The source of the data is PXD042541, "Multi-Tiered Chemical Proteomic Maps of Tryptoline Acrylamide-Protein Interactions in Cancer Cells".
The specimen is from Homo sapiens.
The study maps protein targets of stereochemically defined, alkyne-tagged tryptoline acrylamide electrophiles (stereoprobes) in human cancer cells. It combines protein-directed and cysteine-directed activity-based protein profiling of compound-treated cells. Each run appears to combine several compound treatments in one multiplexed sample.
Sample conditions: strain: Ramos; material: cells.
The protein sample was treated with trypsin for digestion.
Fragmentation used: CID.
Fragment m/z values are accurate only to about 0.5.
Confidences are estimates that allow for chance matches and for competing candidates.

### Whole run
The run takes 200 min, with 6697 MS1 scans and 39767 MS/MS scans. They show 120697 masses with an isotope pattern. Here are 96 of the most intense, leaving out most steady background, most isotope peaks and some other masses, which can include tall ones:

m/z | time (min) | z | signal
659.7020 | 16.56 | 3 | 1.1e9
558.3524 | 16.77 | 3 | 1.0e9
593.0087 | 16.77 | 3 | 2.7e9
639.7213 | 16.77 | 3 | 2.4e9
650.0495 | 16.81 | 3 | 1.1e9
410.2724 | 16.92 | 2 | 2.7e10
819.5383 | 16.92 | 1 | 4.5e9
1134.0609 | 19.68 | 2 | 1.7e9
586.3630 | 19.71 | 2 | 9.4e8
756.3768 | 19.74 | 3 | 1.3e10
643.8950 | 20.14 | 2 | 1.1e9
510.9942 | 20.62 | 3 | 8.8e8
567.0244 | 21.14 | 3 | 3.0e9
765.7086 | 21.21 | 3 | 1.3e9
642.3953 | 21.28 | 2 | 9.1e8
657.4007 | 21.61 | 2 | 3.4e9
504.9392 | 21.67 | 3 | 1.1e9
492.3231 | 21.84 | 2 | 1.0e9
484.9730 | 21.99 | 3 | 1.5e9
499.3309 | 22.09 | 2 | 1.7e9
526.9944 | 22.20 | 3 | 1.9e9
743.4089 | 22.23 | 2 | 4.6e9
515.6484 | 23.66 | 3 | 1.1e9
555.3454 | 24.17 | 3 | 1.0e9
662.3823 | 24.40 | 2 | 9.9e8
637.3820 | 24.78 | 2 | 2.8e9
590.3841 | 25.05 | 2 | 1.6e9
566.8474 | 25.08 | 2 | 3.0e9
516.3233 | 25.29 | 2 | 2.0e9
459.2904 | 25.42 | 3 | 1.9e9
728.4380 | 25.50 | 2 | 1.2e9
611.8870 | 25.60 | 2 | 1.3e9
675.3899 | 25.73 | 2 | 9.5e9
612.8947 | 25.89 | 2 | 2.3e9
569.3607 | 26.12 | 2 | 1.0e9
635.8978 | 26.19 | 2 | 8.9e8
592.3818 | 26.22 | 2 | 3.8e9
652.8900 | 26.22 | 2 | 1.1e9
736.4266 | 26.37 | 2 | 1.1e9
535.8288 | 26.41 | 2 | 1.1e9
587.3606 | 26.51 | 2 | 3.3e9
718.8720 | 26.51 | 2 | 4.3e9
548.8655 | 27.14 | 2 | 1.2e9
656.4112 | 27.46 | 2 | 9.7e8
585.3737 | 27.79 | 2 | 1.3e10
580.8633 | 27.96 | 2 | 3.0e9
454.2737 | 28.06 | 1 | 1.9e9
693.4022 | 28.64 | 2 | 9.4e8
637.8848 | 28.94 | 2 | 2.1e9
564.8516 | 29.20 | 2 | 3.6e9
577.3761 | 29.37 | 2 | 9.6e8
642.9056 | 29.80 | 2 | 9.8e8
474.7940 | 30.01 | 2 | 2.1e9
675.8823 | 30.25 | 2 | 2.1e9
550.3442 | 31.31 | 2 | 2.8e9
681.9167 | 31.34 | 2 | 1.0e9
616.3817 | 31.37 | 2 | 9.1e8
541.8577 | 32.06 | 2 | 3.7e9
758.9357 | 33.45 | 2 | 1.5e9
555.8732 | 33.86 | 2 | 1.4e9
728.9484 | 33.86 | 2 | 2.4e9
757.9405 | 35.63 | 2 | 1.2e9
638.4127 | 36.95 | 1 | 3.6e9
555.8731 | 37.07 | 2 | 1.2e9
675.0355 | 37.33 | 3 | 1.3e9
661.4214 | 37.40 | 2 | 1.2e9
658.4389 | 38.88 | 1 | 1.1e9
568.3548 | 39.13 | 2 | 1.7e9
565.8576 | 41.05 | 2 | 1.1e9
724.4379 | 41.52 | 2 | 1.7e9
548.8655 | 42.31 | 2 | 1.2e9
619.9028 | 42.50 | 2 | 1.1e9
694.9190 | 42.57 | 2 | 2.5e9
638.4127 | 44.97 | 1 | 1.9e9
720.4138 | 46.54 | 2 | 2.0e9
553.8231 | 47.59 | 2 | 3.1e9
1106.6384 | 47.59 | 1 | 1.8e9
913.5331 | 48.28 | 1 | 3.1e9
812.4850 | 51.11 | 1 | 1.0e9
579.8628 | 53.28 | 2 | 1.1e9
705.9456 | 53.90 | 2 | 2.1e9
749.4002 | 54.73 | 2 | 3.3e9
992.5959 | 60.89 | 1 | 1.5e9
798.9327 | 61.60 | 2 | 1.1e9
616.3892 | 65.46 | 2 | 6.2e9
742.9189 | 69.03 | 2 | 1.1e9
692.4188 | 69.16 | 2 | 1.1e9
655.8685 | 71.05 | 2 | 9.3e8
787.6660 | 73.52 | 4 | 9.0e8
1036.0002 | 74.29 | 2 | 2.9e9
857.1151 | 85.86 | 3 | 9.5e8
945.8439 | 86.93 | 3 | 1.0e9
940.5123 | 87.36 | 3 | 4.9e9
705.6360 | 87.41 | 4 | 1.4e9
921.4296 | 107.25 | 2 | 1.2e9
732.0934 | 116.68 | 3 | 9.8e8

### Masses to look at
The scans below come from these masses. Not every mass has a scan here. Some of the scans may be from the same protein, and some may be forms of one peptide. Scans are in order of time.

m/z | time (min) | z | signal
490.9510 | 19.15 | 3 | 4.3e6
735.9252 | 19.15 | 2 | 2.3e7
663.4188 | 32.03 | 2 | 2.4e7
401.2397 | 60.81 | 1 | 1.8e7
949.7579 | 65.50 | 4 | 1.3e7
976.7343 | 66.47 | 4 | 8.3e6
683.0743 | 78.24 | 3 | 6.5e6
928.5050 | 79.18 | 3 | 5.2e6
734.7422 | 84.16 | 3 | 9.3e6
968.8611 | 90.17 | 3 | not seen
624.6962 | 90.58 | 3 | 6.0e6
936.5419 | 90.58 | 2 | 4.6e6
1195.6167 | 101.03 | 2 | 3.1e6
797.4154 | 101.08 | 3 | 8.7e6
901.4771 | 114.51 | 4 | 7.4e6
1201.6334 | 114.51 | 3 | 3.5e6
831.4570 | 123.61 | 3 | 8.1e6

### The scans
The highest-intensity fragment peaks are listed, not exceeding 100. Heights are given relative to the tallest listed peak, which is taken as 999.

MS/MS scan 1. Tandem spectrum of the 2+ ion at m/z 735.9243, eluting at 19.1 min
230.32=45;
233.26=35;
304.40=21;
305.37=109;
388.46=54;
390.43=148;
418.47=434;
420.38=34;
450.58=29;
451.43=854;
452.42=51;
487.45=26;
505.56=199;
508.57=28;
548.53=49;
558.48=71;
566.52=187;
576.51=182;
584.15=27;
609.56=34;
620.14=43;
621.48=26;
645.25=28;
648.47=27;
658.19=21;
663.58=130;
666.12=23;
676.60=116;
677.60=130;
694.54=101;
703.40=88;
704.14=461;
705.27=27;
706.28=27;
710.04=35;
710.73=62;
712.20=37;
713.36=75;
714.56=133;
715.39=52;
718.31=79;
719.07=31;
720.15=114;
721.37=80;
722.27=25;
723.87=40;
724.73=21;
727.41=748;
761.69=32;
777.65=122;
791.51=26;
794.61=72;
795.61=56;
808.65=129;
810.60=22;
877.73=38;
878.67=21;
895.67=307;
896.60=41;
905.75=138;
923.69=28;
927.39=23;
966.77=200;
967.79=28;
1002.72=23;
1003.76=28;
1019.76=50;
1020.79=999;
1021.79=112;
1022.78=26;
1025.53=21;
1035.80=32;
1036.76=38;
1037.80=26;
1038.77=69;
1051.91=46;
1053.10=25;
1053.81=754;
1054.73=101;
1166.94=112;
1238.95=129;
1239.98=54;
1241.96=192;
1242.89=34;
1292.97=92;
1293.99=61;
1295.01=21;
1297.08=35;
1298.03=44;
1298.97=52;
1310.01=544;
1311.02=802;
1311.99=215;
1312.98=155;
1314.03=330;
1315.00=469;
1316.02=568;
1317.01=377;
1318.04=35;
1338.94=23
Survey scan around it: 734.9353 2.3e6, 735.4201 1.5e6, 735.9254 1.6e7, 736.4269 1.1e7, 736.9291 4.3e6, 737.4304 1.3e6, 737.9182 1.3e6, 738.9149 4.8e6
Identified fragments: 451.43 y1 +K[TMTpro]; 566.52 y2 +D; 694.54 y3 +Q; 808.65 y4 +N; 895.67 y5 +S; 966.77 y6 +A; 1053.81 y7 +S; 418.47 b1 +[TMTpro]-L; 505.56 b2 +S; 576.51 b3 +A; 663.58 b4 +S; 777.65 b5 +N; 905.75 b6 +Q; 1020.79 b7 +D; 676.60 y3-18; 677.60 y3-17; 791.51 y4-17; 1035.80 y7-18; 1036.76 y7-17; 487.45 b2-18; 558.48 b3-18; 1002.72 b7-18; 1003.76 b7-17; 390.43 a1; 727.41 precursor-18^2; 452.42 y1 13C; 896.60 y5 13C; 967.79 y6 13C; 1021.79 b7 13C; 1037.80 y7-17 13C; 1054.73 y7 13C
Candidate: [TMTpro]-LSASNQDK[TMTpro]
Probability: 0.99
Source protein: Outer kinetochore KNL1 complex subunit KNL1 (KNL1, Q8NG31)

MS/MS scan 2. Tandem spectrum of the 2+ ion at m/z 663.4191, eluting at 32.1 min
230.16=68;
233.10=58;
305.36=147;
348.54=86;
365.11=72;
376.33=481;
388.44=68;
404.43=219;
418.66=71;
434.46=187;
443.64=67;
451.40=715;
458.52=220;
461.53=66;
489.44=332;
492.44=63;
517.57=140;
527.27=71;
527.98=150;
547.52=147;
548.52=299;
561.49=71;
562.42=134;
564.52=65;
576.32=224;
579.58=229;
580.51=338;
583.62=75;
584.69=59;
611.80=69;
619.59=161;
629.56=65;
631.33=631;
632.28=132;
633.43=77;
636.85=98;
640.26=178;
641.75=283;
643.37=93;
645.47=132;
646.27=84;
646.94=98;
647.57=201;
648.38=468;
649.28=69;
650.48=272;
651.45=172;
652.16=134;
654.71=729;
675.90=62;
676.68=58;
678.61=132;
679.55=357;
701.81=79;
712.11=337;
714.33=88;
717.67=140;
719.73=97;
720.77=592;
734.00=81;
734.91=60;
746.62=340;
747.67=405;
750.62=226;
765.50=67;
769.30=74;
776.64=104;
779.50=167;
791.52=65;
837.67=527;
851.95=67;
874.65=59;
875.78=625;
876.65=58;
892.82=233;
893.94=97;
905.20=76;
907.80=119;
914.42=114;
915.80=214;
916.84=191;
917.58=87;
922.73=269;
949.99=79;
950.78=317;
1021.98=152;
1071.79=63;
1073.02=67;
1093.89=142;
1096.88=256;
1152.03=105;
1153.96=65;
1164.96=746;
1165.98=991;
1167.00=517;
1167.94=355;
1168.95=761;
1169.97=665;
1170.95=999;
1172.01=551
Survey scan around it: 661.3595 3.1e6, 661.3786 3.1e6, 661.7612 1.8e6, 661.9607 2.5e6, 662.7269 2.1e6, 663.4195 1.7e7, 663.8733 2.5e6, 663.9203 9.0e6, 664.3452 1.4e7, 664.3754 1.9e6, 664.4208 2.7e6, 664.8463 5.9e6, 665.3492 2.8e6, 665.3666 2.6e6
Identified fragments: 451.40 y1 +K[TMTpro]; 580.51 y2 +E; 679.55 y3 +V; 750.62 y4 +A; 837.67 y5 +S; 950.78 y6 +I; 376.33 b1 +[TMTpro]-A; 489.44 b2 +I; 647.57 b4 +SA; 746.62 b5 +V; 875.78 b6 +E; 434.46 y1-17; 629.56 b4-18; 461.53 a2; 548.52 a3; 619.59 a4; 654.71 precursor-18^2; 876.65 b6 13C
Candidate: [TMTpro]-AISAVEK[TMTpro]
Probability: 0.99
Source protein: Separin (ESPL1, Q14674)

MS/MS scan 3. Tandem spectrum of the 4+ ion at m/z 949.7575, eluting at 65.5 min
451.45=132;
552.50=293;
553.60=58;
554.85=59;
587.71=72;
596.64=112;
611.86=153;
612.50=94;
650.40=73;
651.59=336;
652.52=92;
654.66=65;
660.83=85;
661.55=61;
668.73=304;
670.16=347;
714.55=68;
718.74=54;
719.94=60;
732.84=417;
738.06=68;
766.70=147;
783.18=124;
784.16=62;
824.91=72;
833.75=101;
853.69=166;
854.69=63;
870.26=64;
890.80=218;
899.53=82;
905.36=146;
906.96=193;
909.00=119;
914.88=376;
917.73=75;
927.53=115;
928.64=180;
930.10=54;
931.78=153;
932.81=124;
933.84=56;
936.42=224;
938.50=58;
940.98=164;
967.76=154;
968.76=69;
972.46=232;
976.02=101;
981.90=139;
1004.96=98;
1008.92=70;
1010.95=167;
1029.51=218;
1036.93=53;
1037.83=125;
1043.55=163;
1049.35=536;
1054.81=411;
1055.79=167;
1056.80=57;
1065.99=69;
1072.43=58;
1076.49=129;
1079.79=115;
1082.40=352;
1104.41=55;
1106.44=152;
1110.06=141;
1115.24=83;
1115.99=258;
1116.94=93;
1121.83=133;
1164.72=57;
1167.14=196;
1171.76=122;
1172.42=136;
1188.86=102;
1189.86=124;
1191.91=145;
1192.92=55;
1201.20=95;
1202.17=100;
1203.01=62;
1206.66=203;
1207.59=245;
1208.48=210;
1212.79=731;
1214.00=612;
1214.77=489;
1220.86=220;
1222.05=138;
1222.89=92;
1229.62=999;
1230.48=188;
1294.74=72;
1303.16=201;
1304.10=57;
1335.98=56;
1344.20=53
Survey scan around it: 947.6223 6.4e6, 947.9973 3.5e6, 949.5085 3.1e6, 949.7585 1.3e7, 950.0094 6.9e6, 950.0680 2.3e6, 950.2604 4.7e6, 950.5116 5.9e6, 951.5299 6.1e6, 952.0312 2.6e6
Identified fragments: 451.45 y1 +K[TMTpro]; 552.50 y2 +T; 651.59 y3 +V; 766.70 y4 +D; 853.69 y5 +S; 967.76 y6 +N; 1054.81 y7 +S; 1191.91 y8 +H; 596.64 y8^2; 670.16 y9^2 +F; 870.26 y13^2; 1008.92 y15^2 +YN; 1065.99 y16^2 +N; 1344.20 y21^2; 1335.98 b6; 668.73 b6^2; 732.84 b7^2 +Q; 783.18 b8^2 +T; 833.75 b9^2 +T; 1029.51 b12^2 +NYN; 1079.79 b13^2 +T; 1115.24 b14^2 +A; 1171.76 b15^2 +L; 1229.62 b16^2 +D; 1303.16 b17^2 +F; 914.88 b18^3 +H; 1049.35 b22^3; 890.80 b10^2 or y21-18^3; 553.60 y2 13C; 652.52 y3 13C; 854.69 y5 13C; 968.76 y6 13C; 1055.79 y7 13C; 1192.92 y8 13C
Candidate: [TMTpro]-ELK[TMTpro]ENIQTTNYNTALDFHSNSDVTK[TMTpro] via the M+1 peak
Probability: 0.50
Lower-ranked matches: [TMTpro]-ELK[TMTpro]ENIQTTNYN[Deamidated]TALDFHSNSDVTK[TMTpro] (0.25); [TMTpro]-ELK[TMTpro]ENIQTTN[Deamidated]YNTALDFHSNSDVTK[TMTpro] (0.10); [TMTpro]-ELK[TMTpro]EN[Deamidated]IQTTNYNTALDFHSNSDVTK[TMTpro] (0.05)
A deamidated peptide is hard to tell from a heavier isotope of the unmodified one.
Source protein: Outer kinetochore KNL1 complex subunit KNL1 (KNL1, Q8NG31)

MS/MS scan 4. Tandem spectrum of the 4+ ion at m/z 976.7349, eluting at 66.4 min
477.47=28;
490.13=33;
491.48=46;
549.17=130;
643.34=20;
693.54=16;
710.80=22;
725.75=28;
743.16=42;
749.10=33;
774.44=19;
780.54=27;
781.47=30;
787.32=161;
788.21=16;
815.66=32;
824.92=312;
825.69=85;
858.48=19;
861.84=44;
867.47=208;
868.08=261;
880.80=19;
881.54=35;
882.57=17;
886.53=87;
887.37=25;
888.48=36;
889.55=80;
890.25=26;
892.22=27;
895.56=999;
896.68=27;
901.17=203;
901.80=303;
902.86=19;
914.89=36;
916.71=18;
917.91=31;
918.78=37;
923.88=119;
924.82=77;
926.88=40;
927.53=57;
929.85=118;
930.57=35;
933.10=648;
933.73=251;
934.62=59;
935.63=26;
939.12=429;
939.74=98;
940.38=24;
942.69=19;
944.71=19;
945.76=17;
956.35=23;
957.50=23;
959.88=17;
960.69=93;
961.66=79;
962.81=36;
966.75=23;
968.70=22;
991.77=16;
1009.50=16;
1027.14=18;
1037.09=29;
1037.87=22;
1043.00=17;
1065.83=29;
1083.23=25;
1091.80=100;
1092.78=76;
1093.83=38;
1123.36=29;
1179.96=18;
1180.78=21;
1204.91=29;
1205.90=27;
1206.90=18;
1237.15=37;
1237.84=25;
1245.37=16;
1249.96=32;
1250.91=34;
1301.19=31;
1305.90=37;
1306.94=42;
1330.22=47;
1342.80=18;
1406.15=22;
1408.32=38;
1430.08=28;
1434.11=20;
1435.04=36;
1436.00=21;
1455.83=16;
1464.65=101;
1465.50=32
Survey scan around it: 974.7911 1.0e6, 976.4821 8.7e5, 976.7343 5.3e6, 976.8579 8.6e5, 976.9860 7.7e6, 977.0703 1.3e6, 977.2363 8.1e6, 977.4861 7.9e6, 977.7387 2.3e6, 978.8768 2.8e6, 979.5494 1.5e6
Identified fragments: 881.54 y8; 1091.80 y10 +IP; 787.32 y21^3; 549.17 b4^2; 867.47 b17^3; 901.17 b18^3 +T; 882.57 y8 13C; 1092.78 y10 13C
Candidate: [TMTpro]-EK[TMTpro]DDGMNFTQC[Carbamidomethyl]HTANIQTLIPTSSETNSR
Probability: 0.99
Source protein: Outer kinetochore KNL1 complex subunit KNL1 (KNL1, Q8NG31)

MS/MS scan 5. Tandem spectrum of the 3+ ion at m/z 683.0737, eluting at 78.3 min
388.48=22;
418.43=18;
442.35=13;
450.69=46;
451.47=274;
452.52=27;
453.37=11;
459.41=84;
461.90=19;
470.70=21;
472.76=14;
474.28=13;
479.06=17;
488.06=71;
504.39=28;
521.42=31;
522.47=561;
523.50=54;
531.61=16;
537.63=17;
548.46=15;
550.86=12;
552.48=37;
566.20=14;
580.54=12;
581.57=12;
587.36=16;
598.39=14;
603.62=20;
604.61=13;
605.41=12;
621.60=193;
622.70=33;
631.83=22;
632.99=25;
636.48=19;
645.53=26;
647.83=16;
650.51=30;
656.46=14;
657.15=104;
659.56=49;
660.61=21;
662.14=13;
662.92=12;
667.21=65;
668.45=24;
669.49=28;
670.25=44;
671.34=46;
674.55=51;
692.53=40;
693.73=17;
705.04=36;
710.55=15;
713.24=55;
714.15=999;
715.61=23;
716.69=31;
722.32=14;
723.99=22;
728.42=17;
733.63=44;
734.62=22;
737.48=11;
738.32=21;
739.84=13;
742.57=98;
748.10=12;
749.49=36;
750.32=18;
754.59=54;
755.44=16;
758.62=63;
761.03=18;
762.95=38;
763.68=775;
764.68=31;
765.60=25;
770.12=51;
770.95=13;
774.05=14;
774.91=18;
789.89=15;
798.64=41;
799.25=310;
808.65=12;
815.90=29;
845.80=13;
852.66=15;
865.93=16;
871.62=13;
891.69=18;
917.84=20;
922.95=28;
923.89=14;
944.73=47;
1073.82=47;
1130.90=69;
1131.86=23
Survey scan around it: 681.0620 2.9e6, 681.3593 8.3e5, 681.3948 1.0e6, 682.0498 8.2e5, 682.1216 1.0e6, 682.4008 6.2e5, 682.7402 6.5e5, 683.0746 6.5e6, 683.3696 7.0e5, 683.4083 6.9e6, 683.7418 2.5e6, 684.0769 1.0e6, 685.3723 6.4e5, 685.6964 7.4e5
Identified fragments: 451.47 y1 +K[TMTpro]; 522.47 y2 +A; 621.60 y3 +V; 692.53 y4 +A; 917.84 y6 +PQ; 459.41 y6^2; 488.06 y7^2 +G; 552.48 y8^2 +E; 645.53 y10^2 +GE; 659.56 b3 +[TMTpro]-LLQ; 758.62 b4 +V; 944.73 b6 +GE; 1073.82 b7 +E; 1130.90 b8 +G; 714.15 b11^2 +PQA; 763.68 b12^2 +V; 799.25 b13^2 +A; 674.55 y4-18; 798.64 b5-17; 452.52 y1 13C; 523.50 y2 13C; 622.70 y3 13C; 660.61 b3 13C; 693.73 y4 13C; 1131.86 b8 13C
Candidate: [TMTpro]-LLQVGEEGPQAVAK[TMTpro]
Probability: 0.99
Source protein: Separin (ESPL1, Q14674)

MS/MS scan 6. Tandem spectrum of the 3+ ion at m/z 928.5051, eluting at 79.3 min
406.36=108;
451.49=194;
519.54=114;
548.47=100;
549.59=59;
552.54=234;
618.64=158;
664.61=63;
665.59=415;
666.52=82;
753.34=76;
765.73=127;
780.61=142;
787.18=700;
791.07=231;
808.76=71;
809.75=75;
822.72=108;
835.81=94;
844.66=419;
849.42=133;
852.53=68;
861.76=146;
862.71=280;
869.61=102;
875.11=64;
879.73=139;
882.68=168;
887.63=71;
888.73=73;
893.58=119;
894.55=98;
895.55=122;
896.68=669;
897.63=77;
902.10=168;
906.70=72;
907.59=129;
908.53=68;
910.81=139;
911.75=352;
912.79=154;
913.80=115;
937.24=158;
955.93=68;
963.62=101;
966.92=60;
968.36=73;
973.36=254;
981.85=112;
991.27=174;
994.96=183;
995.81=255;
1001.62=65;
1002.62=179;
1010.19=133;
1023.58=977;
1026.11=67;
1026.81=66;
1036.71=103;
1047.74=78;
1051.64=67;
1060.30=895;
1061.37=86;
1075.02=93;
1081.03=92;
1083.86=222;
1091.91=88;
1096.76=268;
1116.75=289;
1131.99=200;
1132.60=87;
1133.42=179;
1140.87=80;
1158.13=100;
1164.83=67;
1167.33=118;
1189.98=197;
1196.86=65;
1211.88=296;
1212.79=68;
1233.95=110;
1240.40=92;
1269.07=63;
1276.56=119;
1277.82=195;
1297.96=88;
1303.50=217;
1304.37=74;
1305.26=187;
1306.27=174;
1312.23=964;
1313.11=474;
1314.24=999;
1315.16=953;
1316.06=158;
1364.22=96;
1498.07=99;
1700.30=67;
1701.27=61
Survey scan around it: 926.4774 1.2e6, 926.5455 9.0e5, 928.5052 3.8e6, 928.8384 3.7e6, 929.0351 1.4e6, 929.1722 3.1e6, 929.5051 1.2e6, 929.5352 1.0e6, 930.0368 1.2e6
Identified fragments: 451.49 y1 +K[TMTpro]; 552.54 y2 +T; 665.59 y3 +I; 780.61 y4 +D; 911.75 y5 +M; 1026.81 y6 +D; 1140.87 y7 +N; 787.18 y8^2 +K[TMTpro]; 844.66 y9^2 +D; 902.10 y10^2 +D; 966.92 y11^2 +E; 1010.19 y12^2 +S; 1083.86 y13^2 +F; 1133.42 y14^2 +V; 1189.98 y15^2 +I; 406.36 b1 +[TMTpro]-T; 519.54 b2 +I; 618.64 b3 +V; 765.73 b4 +F; 852.53 b5 +S; 981.85 b6 +E; 1096.76 b7 +D; 1211.88 b8 +D; 822.72 b9^2 +K[TMTpro]; 879.73 b10^2 +N; 937.24 b11^2 +D; 1002.62 b12^2 +M; 1060.30 b13^2 +D; 1116.75 b14^2 +I; 1167.33 b15^2 +T; 835.81 y9-18^2; 963.62 b6-18; 666.52 y3 13C; 912.79 y5 13C; 1212.79 b8 13C
Candidate: [TMTpro]-TIVFSEDDK[TMTpro]NDMDITK[TMTpro]
Probability: 0.99
Source protein: Outer kinetochore KNL1 complex subunit KNL1 (KNL1, Q8NG31)

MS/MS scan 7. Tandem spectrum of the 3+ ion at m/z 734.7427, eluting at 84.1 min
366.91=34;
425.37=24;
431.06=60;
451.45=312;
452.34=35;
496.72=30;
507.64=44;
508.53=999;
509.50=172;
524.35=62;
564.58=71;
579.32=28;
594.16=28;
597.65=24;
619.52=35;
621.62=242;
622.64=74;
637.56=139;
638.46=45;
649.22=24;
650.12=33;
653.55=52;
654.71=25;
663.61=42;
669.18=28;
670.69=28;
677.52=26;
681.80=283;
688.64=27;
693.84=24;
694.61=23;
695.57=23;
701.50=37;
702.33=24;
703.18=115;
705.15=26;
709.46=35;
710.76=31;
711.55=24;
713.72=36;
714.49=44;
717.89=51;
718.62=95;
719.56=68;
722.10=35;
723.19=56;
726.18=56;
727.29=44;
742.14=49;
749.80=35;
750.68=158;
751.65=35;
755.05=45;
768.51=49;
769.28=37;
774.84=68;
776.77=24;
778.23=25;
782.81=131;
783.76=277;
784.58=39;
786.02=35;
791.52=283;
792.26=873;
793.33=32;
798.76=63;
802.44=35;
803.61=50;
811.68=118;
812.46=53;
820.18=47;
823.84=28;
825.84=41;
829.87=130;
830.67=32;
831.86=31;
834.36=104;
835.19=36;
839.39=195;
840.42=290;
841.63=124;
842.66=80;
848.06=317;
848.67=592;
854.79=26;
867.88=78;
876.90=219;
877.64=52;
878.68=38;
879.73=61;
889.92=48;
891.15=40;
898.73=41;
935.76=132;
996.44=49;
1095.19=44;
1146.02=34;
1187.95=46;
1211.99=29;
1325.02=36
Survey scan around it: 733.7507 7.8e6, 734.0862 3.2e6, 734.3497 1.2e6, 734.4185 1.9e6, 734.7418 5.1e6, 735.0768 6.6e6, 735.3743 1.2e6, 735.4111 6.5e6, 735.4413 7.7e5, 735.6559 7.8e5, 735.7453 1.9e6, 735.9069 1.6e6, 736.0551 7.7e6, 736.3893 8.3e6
Identified fragments: 451.45 y1 +K[TMTpro]; 508.53 y2 +G; 621.62 y3 +L; 750.68 y4 +E; 681.80 y10^2; 755.05 y11^2 +F; 783.76 y12^2 +G; 840.42 y13^2 +I; 425.37 b4; 524.35 b5 +V; 637.56 b6 +I; 898.73 b9 +GFG; 791.52 b15^2; 848.06 b16^2 +L; 876.90 b17^2 +G; 619.52 b6-18; 452.34 y1 13C; 509.50 y2 13C; 622.64 y3 13C; 638.46 b6 13C; 751.65 y4 13C
Candidate: SHTVVIGFGPSELQELGK[TMTpro]
Probability: 0.99
Source protein: Outer kinetochore KNL1 complex subunit KNL1 (KNL1, Q8NG31)

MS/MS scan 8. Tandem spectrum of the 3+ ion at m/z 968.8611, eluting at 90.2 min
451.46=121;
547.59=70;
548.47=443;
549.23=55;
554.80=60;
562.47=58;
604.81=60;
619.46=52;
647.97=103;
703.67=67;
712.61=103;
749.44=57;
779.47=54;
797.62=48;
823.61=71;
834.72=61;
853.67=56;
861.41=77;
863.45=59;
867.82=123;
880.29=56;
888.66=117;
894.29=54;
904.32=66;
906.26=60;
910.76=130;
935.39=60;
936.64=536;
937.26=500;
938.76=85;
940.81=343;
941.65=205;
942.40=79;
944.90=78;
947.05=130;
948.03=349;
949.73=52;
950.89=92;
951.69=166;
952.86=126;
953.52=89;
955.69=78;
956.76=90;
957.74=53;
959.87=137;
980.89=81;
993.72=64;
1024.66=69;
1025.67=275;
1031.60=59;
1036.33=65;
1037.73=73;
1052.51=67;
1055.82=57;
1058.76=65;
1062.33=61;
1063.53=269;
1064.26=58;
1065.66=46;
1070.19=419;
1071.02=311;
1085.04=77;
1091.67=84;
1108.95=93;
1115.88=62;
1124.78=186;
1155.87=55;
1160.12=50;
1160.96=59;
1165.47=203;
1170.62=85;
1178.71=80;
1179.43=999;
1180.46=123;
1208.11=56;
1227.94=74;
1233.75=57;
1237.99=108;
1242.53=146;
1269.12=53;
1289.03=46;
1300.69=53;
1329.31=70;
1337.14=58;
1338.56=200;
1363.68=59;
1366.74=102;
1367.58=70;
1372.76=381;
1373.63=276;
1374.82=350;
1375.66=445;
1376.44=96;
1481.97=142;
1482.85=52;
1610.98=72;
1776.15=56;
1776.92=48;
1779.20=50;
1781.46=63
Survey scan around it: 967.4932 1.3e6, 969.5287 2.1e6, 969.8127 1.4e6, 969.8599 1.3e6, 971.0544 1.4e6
Identified fragments: 451.46 y1 +K[TMTpro]; 548.47 y2 +P; 980.89 y3 +K[TMTpro]; 1108.95 y4 +Q; 1208.11 y5 +V; 712.61 y7^2 +ES; 834.72 y9^2 +ED; 940.81 y11^2 +VL; 779.47 b4; 910.76 b5 +M; 1025.67 b6 +D; 1124.78 b7 +V; 1237.99 b8 +L; 1366.74 b9 +E; 1481.97 b10 +D; 1610.98 b11 +E; 1179.43 b15^2; 1227.94 b16^2 +P; 1367.58 b9 13C; 1482.85 b10 13C
Candidate: [TMTpro]-SNC[Carbamidomethyl]IMDVLEDESVQK[TMTpro]PK[TMTpro]
Probability: 0.99
Source protein: Outer kinetochore KNL1 complex subunit KNL1 (KNL1, Q8NG31)

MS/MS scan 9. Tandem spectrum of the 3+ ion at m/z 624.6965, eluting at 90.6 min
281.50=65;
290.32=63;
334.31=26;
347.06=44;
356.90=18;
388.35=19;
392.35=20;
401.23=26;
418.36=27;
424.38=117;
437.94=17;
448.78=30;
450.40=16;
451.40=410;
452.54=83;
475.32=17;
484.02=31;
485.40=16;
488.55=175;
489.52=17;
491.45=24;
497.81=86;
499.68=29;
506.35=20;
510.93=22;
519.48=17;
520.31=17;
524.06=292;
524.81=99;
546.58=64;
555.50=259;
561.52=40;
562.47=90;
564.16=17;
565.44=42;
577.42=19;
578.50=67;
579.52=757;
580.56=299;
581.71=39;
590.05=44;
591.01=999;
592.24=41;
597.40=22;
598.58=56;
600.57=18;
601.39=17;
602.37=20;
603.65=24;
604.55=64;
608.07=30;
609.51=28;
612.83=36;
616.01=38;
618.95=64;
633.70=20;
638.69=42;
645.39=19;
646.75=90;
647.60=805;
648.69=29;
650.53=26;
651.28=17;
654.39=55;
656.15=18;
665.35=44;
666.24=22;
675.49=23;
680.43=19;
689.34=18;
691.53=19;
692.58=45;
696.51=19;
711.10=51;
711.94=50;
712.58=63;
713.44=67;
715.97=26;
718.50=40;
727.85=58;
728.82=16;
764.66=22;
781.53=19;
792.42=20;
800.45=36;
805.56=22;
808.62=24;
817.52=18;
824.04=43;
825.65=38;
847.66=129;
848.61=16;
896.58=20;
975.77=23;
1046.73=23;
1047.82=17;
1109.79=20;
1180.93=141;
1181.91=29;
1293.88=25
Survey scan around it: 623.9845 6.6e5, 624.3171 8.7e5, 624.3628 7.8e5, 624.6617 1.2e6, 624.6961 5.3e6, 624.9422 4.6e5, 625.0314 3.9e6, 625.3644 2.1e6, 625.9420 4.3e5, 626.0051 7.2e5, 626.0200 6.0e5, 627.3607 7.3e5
Identified fragments: 451.40 y1 +K[TMTpro]; 579.52 y2 +Q; 290.32 y2^2; 692.58 y3 +I; 392.35 b1 +[TMTpro]-S; 491.45 b2 +V; 604.55 b3 +L; 718.50 b4 +N; 847.66 b5 +E; 424.38 b5^2; 497.81 b6^2 +F; 1109.79 b7 +D; 555.50 b7^2; 1180.93 b8 +A; 591.01 b8^2; 1293.88 b9 +I; 647.60 b9^2; 561.52 y2-18; 562.47 y2-17; 452.54 y1 13C; 580.56 y2 13C; 848.61 b5 13C; 1181.91 b8 13C
Candidate: [TMTpro]-SVLNEFDAIQK[TMTpro]
Probability: 0.99
Source protein: Separin (ESPL1, Q14674)

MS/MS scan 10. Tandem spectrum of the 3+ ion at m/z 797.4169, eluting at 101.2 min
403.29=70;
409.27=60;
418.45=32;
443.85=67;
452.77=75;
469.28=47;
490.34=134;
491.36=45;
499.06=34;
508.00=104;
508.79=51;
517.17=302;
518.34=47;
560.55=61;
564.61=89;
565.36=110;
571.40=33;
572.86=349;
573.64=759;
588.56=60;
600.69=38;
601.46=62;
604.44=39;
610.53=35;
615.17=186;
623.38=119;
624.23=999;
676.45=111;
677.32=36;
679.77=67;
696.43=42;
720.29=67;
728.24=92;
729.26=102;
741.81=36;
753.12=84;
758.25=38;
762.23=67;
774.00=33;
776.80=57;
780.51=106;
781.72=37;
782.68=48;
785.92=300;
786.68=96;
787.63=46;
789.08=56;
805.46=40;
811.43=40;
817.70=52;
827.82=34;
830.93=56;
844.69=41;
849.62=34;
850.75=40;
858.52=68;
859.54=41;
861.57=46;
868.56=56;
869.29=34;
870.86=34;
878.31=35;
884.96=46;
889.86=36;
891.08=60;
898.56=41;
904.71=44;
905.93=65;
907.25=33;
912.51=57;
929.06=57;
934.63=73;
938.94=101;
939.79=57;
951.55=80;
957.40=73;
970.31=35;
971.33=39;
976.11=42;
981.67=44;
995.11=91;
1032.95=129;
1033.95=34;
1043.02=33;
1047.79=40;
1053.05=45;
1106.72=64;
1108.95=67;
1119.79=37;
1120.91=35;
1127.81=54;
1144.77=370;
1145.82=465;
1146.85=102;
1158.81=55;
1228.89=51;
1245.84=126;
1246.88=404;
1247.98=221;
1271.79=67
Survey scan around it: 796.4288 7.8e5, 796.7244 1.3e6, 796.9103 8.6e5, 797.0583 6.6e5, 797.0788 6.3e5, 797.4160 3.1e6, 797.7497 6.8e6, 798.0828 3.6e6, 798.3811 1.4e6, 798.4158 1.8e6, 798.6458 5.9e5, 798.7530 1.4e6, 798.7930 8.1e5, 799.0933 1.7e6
Identified fragments: 490.34 y4; 676.45 y5 +W; 805.46 y6 +E; 934.63 y7 +E; 1144.77 y9 +PL; 572.86 y9^2; 1245.84 y10 +T; 623.38 y10^2; 418.45 b1 +[TMTpro]-L; 588.56 b3 +VA; 817.70 b5 +ND; 904.71 b6 +S; 1032.95 b7 +Q; 1145.82 b8 +L; 1246.88 b9 +T; 624.23 b9^2; 729.26 b11^2 +PL; 560.55 a3; 615.17 b9-18^2 or y10-17^2; 491.36 y4 13C; 677.32 y5 13C; 1033.95 b7 13C; 1146.85 b8 13C; 1247.98 b9 13C
Candidate: [TMTpro]-LVANDSQLTPLEEWSNNR
Probability: 0.99
Source protein: Outer kinetochore KNL1 complex subunit KNL1 (KNL1, Q8NG31)

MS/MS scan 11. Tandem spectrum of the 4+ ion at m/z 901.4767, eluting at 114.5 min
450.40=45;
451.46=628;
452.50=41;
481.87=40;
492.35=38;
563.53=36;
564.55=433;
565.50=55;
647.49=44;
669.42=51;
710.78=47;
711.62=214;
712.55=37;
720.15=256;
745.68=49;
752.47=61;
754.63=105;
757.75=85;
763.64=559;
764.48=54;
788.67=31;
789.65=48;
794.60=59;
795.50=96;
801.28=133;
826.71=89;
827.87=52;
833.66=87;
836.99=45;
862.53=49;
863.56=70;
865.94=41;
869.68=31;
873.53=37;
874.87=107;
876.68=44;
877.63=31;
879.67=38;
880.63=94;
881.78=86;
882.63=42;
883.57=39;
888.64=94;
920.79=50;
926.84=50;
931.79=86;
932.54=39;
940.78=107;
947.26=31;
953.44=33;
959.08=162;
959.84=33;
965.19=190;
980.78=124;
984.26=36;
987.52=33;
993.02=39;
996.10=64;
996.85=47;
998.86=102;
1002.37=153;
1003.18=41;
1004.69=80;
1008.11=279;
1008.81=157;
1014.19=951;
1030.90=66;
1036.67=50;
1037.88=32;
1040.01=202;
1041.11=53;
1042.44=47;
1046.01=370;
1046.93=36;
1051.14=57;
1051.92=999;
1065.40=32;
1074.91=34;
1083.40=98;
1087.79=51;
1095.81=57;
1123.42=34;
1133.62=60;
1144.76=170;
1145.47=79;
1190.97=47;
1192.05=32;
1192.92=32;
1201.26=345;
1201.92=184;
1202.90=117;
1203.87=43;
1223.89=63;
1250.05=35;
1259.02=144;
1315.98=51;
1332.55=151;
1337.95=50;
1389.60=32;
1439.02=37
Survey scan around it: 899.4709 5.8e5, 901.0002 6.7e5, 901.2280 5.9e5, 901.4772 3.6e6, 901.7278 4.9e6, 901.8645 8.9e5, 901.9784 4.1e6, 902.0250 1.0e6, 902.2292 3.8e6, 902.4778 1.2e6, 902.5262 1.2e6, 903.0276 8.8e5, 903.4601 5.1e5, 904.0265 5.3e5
Identified fragments: 451.46 y1 +K[TMTpro]; 564.55 y2 +I; 711.62 y3 +F; 826.71 y4 +D; 940.78 y5 +N; 1087.79 y6 +F; 1315.98 y8 +ID; 874.87 y9^2 +K[TMTpro]; 1040.01 y12^2 +SEN; 1083.40 y13^2 +S; 1190.97 y15^2 +NT; 647.49 b3 +[TMTpro]-EVN; 794.60 b4 +F; 980.78 b6 +SV; 1095.81 b7 +D; 1223.89 b8 +Q; 1337.95 b9 +N; 720.15 b10^2 +T; 763.64 b11^2 +S; 1144.76 b15^2; 1201.26 b16^2 +I; 1259.02 b17^2 +D; 1332.55 b18^2 +F; 754.63 b11-18^2; 452.50 y1 13C; 565.50 y2 13C; 712.55 y3 13C; 827.87 y4 13C
Candidate: [TMTpro]-EVNFSVDQNTSSENK[TMTpro]IDFNDFIK[TMTpro]
Probability: 0.99
Source protein: Outer kinetochore KNL1 complex subunit KNL1 (KNL1, Q8NG31)

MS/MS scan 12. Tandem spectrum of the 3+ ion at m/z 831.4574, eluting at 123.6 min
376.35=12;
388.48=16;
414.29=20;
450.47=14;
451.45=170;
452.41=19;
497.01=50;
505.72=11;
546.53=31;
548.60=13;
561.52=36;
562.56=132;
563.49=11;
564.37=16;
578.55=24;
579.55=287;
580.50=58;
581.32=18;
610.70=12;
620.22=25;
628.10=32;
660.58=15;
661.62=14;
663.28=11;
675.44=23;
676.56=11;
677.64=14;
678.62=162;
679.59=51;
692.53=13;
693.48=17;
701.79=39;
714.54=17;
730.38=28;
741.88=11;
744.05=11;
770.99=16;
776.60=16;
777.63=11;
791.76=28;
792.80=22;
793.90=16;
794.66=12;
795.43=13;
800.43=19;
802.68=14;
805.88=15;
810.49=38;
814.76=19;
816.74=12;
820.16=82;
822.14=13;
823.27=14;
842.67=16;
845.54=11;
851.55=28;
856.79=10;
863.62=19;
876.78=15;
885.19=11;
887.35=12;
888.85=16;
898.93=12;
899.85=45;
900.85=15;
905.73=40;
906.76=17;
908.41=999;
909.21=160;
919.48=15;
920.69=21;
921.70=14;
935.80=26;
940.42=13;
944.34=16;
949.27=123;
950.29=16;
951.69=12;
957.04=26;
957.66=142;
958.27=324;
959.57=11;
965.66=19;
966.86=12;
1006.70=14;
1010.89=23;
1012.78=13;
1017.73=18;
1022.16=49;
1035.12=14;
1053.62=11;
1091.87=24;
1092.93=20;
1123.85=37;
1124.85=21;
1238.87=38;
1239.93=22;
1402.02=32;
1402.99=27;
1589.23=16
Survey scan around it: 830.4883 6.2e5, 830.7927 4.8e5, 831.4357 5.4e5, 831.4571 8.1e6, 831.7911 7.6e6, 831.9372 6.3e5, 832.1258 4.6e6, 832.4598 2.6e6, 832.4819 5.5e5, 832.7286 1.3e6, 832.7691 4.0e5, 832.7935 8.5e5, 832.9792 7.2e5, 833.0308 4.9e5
Identified fragments: 451.45 y1 +K[TMTpro]; 579.55 y2 +Q; 678.62 y3 +V; 791.76 y4 +L; 905.73 y5 +N; 1091.87 y7 +GE; 628.10 y8^2 +Y; 546.53 b3 +[TMTpro]-AAV; 675.44 b4 +E; 1123.85 b8; 1238.87 b9 +D; 620.22 b9^2; 1402.02 b10 +Y; 701.79 b10^2; 851.55 b13^2 +GEN; 908.41 b14^2 +L; 957.66 b15^2 +V; 561.52 y2-18; 562.56 b8^2 or y2-17; 452.41 y1 13C; 580.50 y2 13C; 676.56 b4 13C; 679.59 y3 13C; 906.76 y5 13C; 1092.93 y7 13C; 1124.85 b8 13C; 1239.93 b9 13C; 1402.99 b10 13C
Candidate: [TMTpro]-AAVETSFLDYGENLVQK[TMTpro]
Probability: 0.99
Source protein: Separin (ESPL1, Q14674)

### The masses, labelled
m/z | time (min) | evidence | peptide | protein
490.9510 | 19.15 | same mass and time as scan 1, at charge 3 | [TMTpro]-LSASNQDK[TMTpro] | KNL1
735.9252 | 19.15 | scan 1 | [TMTpro]-LSASNQDK[TMTpro] | KNL1
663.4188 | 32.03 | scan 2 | [TMTpro]-AISAVEK[TMTpro] | ESPL1
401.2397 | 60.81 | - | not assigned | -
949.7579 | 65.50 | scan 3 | [TMTpro]-ELK[TMTpro]ENIQTTNYNTALDFHSNSDVTK[TMTpro] via the M+1 peak (uncertain) | KNL1
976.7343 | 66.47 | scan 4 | [TMTpro]-EK[TMTpro]DDGMNFTQC[Carbamidomethyl]HTANIQTLIPTSSETNSR | KNL1
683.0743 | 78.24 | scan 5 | [TMTpro]-LLQVGEEGPQAVAK[TMTpro] | ESPL1
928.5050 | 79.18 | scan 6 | [TMTpro]-TIVFSEDDK[TMTpro]NDMDITK[TMTpro] | KNL1
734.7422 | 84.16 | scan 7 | SHTVVIGFGPSELQELGK[TMTpro] | KNL1
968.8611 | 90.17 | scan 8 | [TMTpro]-SNC[Carbamidomethyl]IMDVLEDESVQK[TMTpro]PK[TMTpro] | KNL1
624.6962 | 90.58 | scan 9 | [TMTpro]-SVLNEFDAIQK[TMTpro] | ESPL1
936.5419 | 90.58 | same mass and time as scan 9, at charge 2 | [TMTpro]-SVLNEFDAIQK[TMTpro] | ESPL1
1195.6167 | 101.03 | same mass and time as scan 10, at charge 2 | [TMTpro]-LVANDSQLTPLEEWSNNR | KNL1
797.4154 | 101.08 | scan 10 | [TMTpro]-LVANDSQLTPLEEWSNNR | KNL1
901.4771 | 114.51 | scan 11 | [TMTpro]-EVNFSVDQNTSSENK[TMTpro]IDFNDFIK[TMTpro] | KNL1
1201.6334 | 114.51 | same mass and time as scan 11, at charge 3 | [TMTpro]-EVNFSVDQNTSSENK[TMTpro]IDFNDFIK[TMTpro] | KNL1
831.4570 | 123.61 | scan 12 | [TMTpro]-AAVETSFLDYGENLVQK[TMTpro] | ESPL1

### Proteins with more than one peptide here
- Scans 1, 3, 4, 6, 7, 8, 10 and 11: 8 peptides of Outer kinetochore KNL1 complex subunit KNL1 (KNL1, Q8NG31). These scans cover residues 224-246, 302-330, 793-810, 847-863, 887-902, 1034-1051, 1532-1556 and 1962-1969 of its 2342 residues.
- Scans 2, 5, 9 and 12: 4 peptides of Separin (ESPL1, Q14674). These scans cover residues 271-277, 300-313, 964-980 and 1752-1762 of its 2120 residues.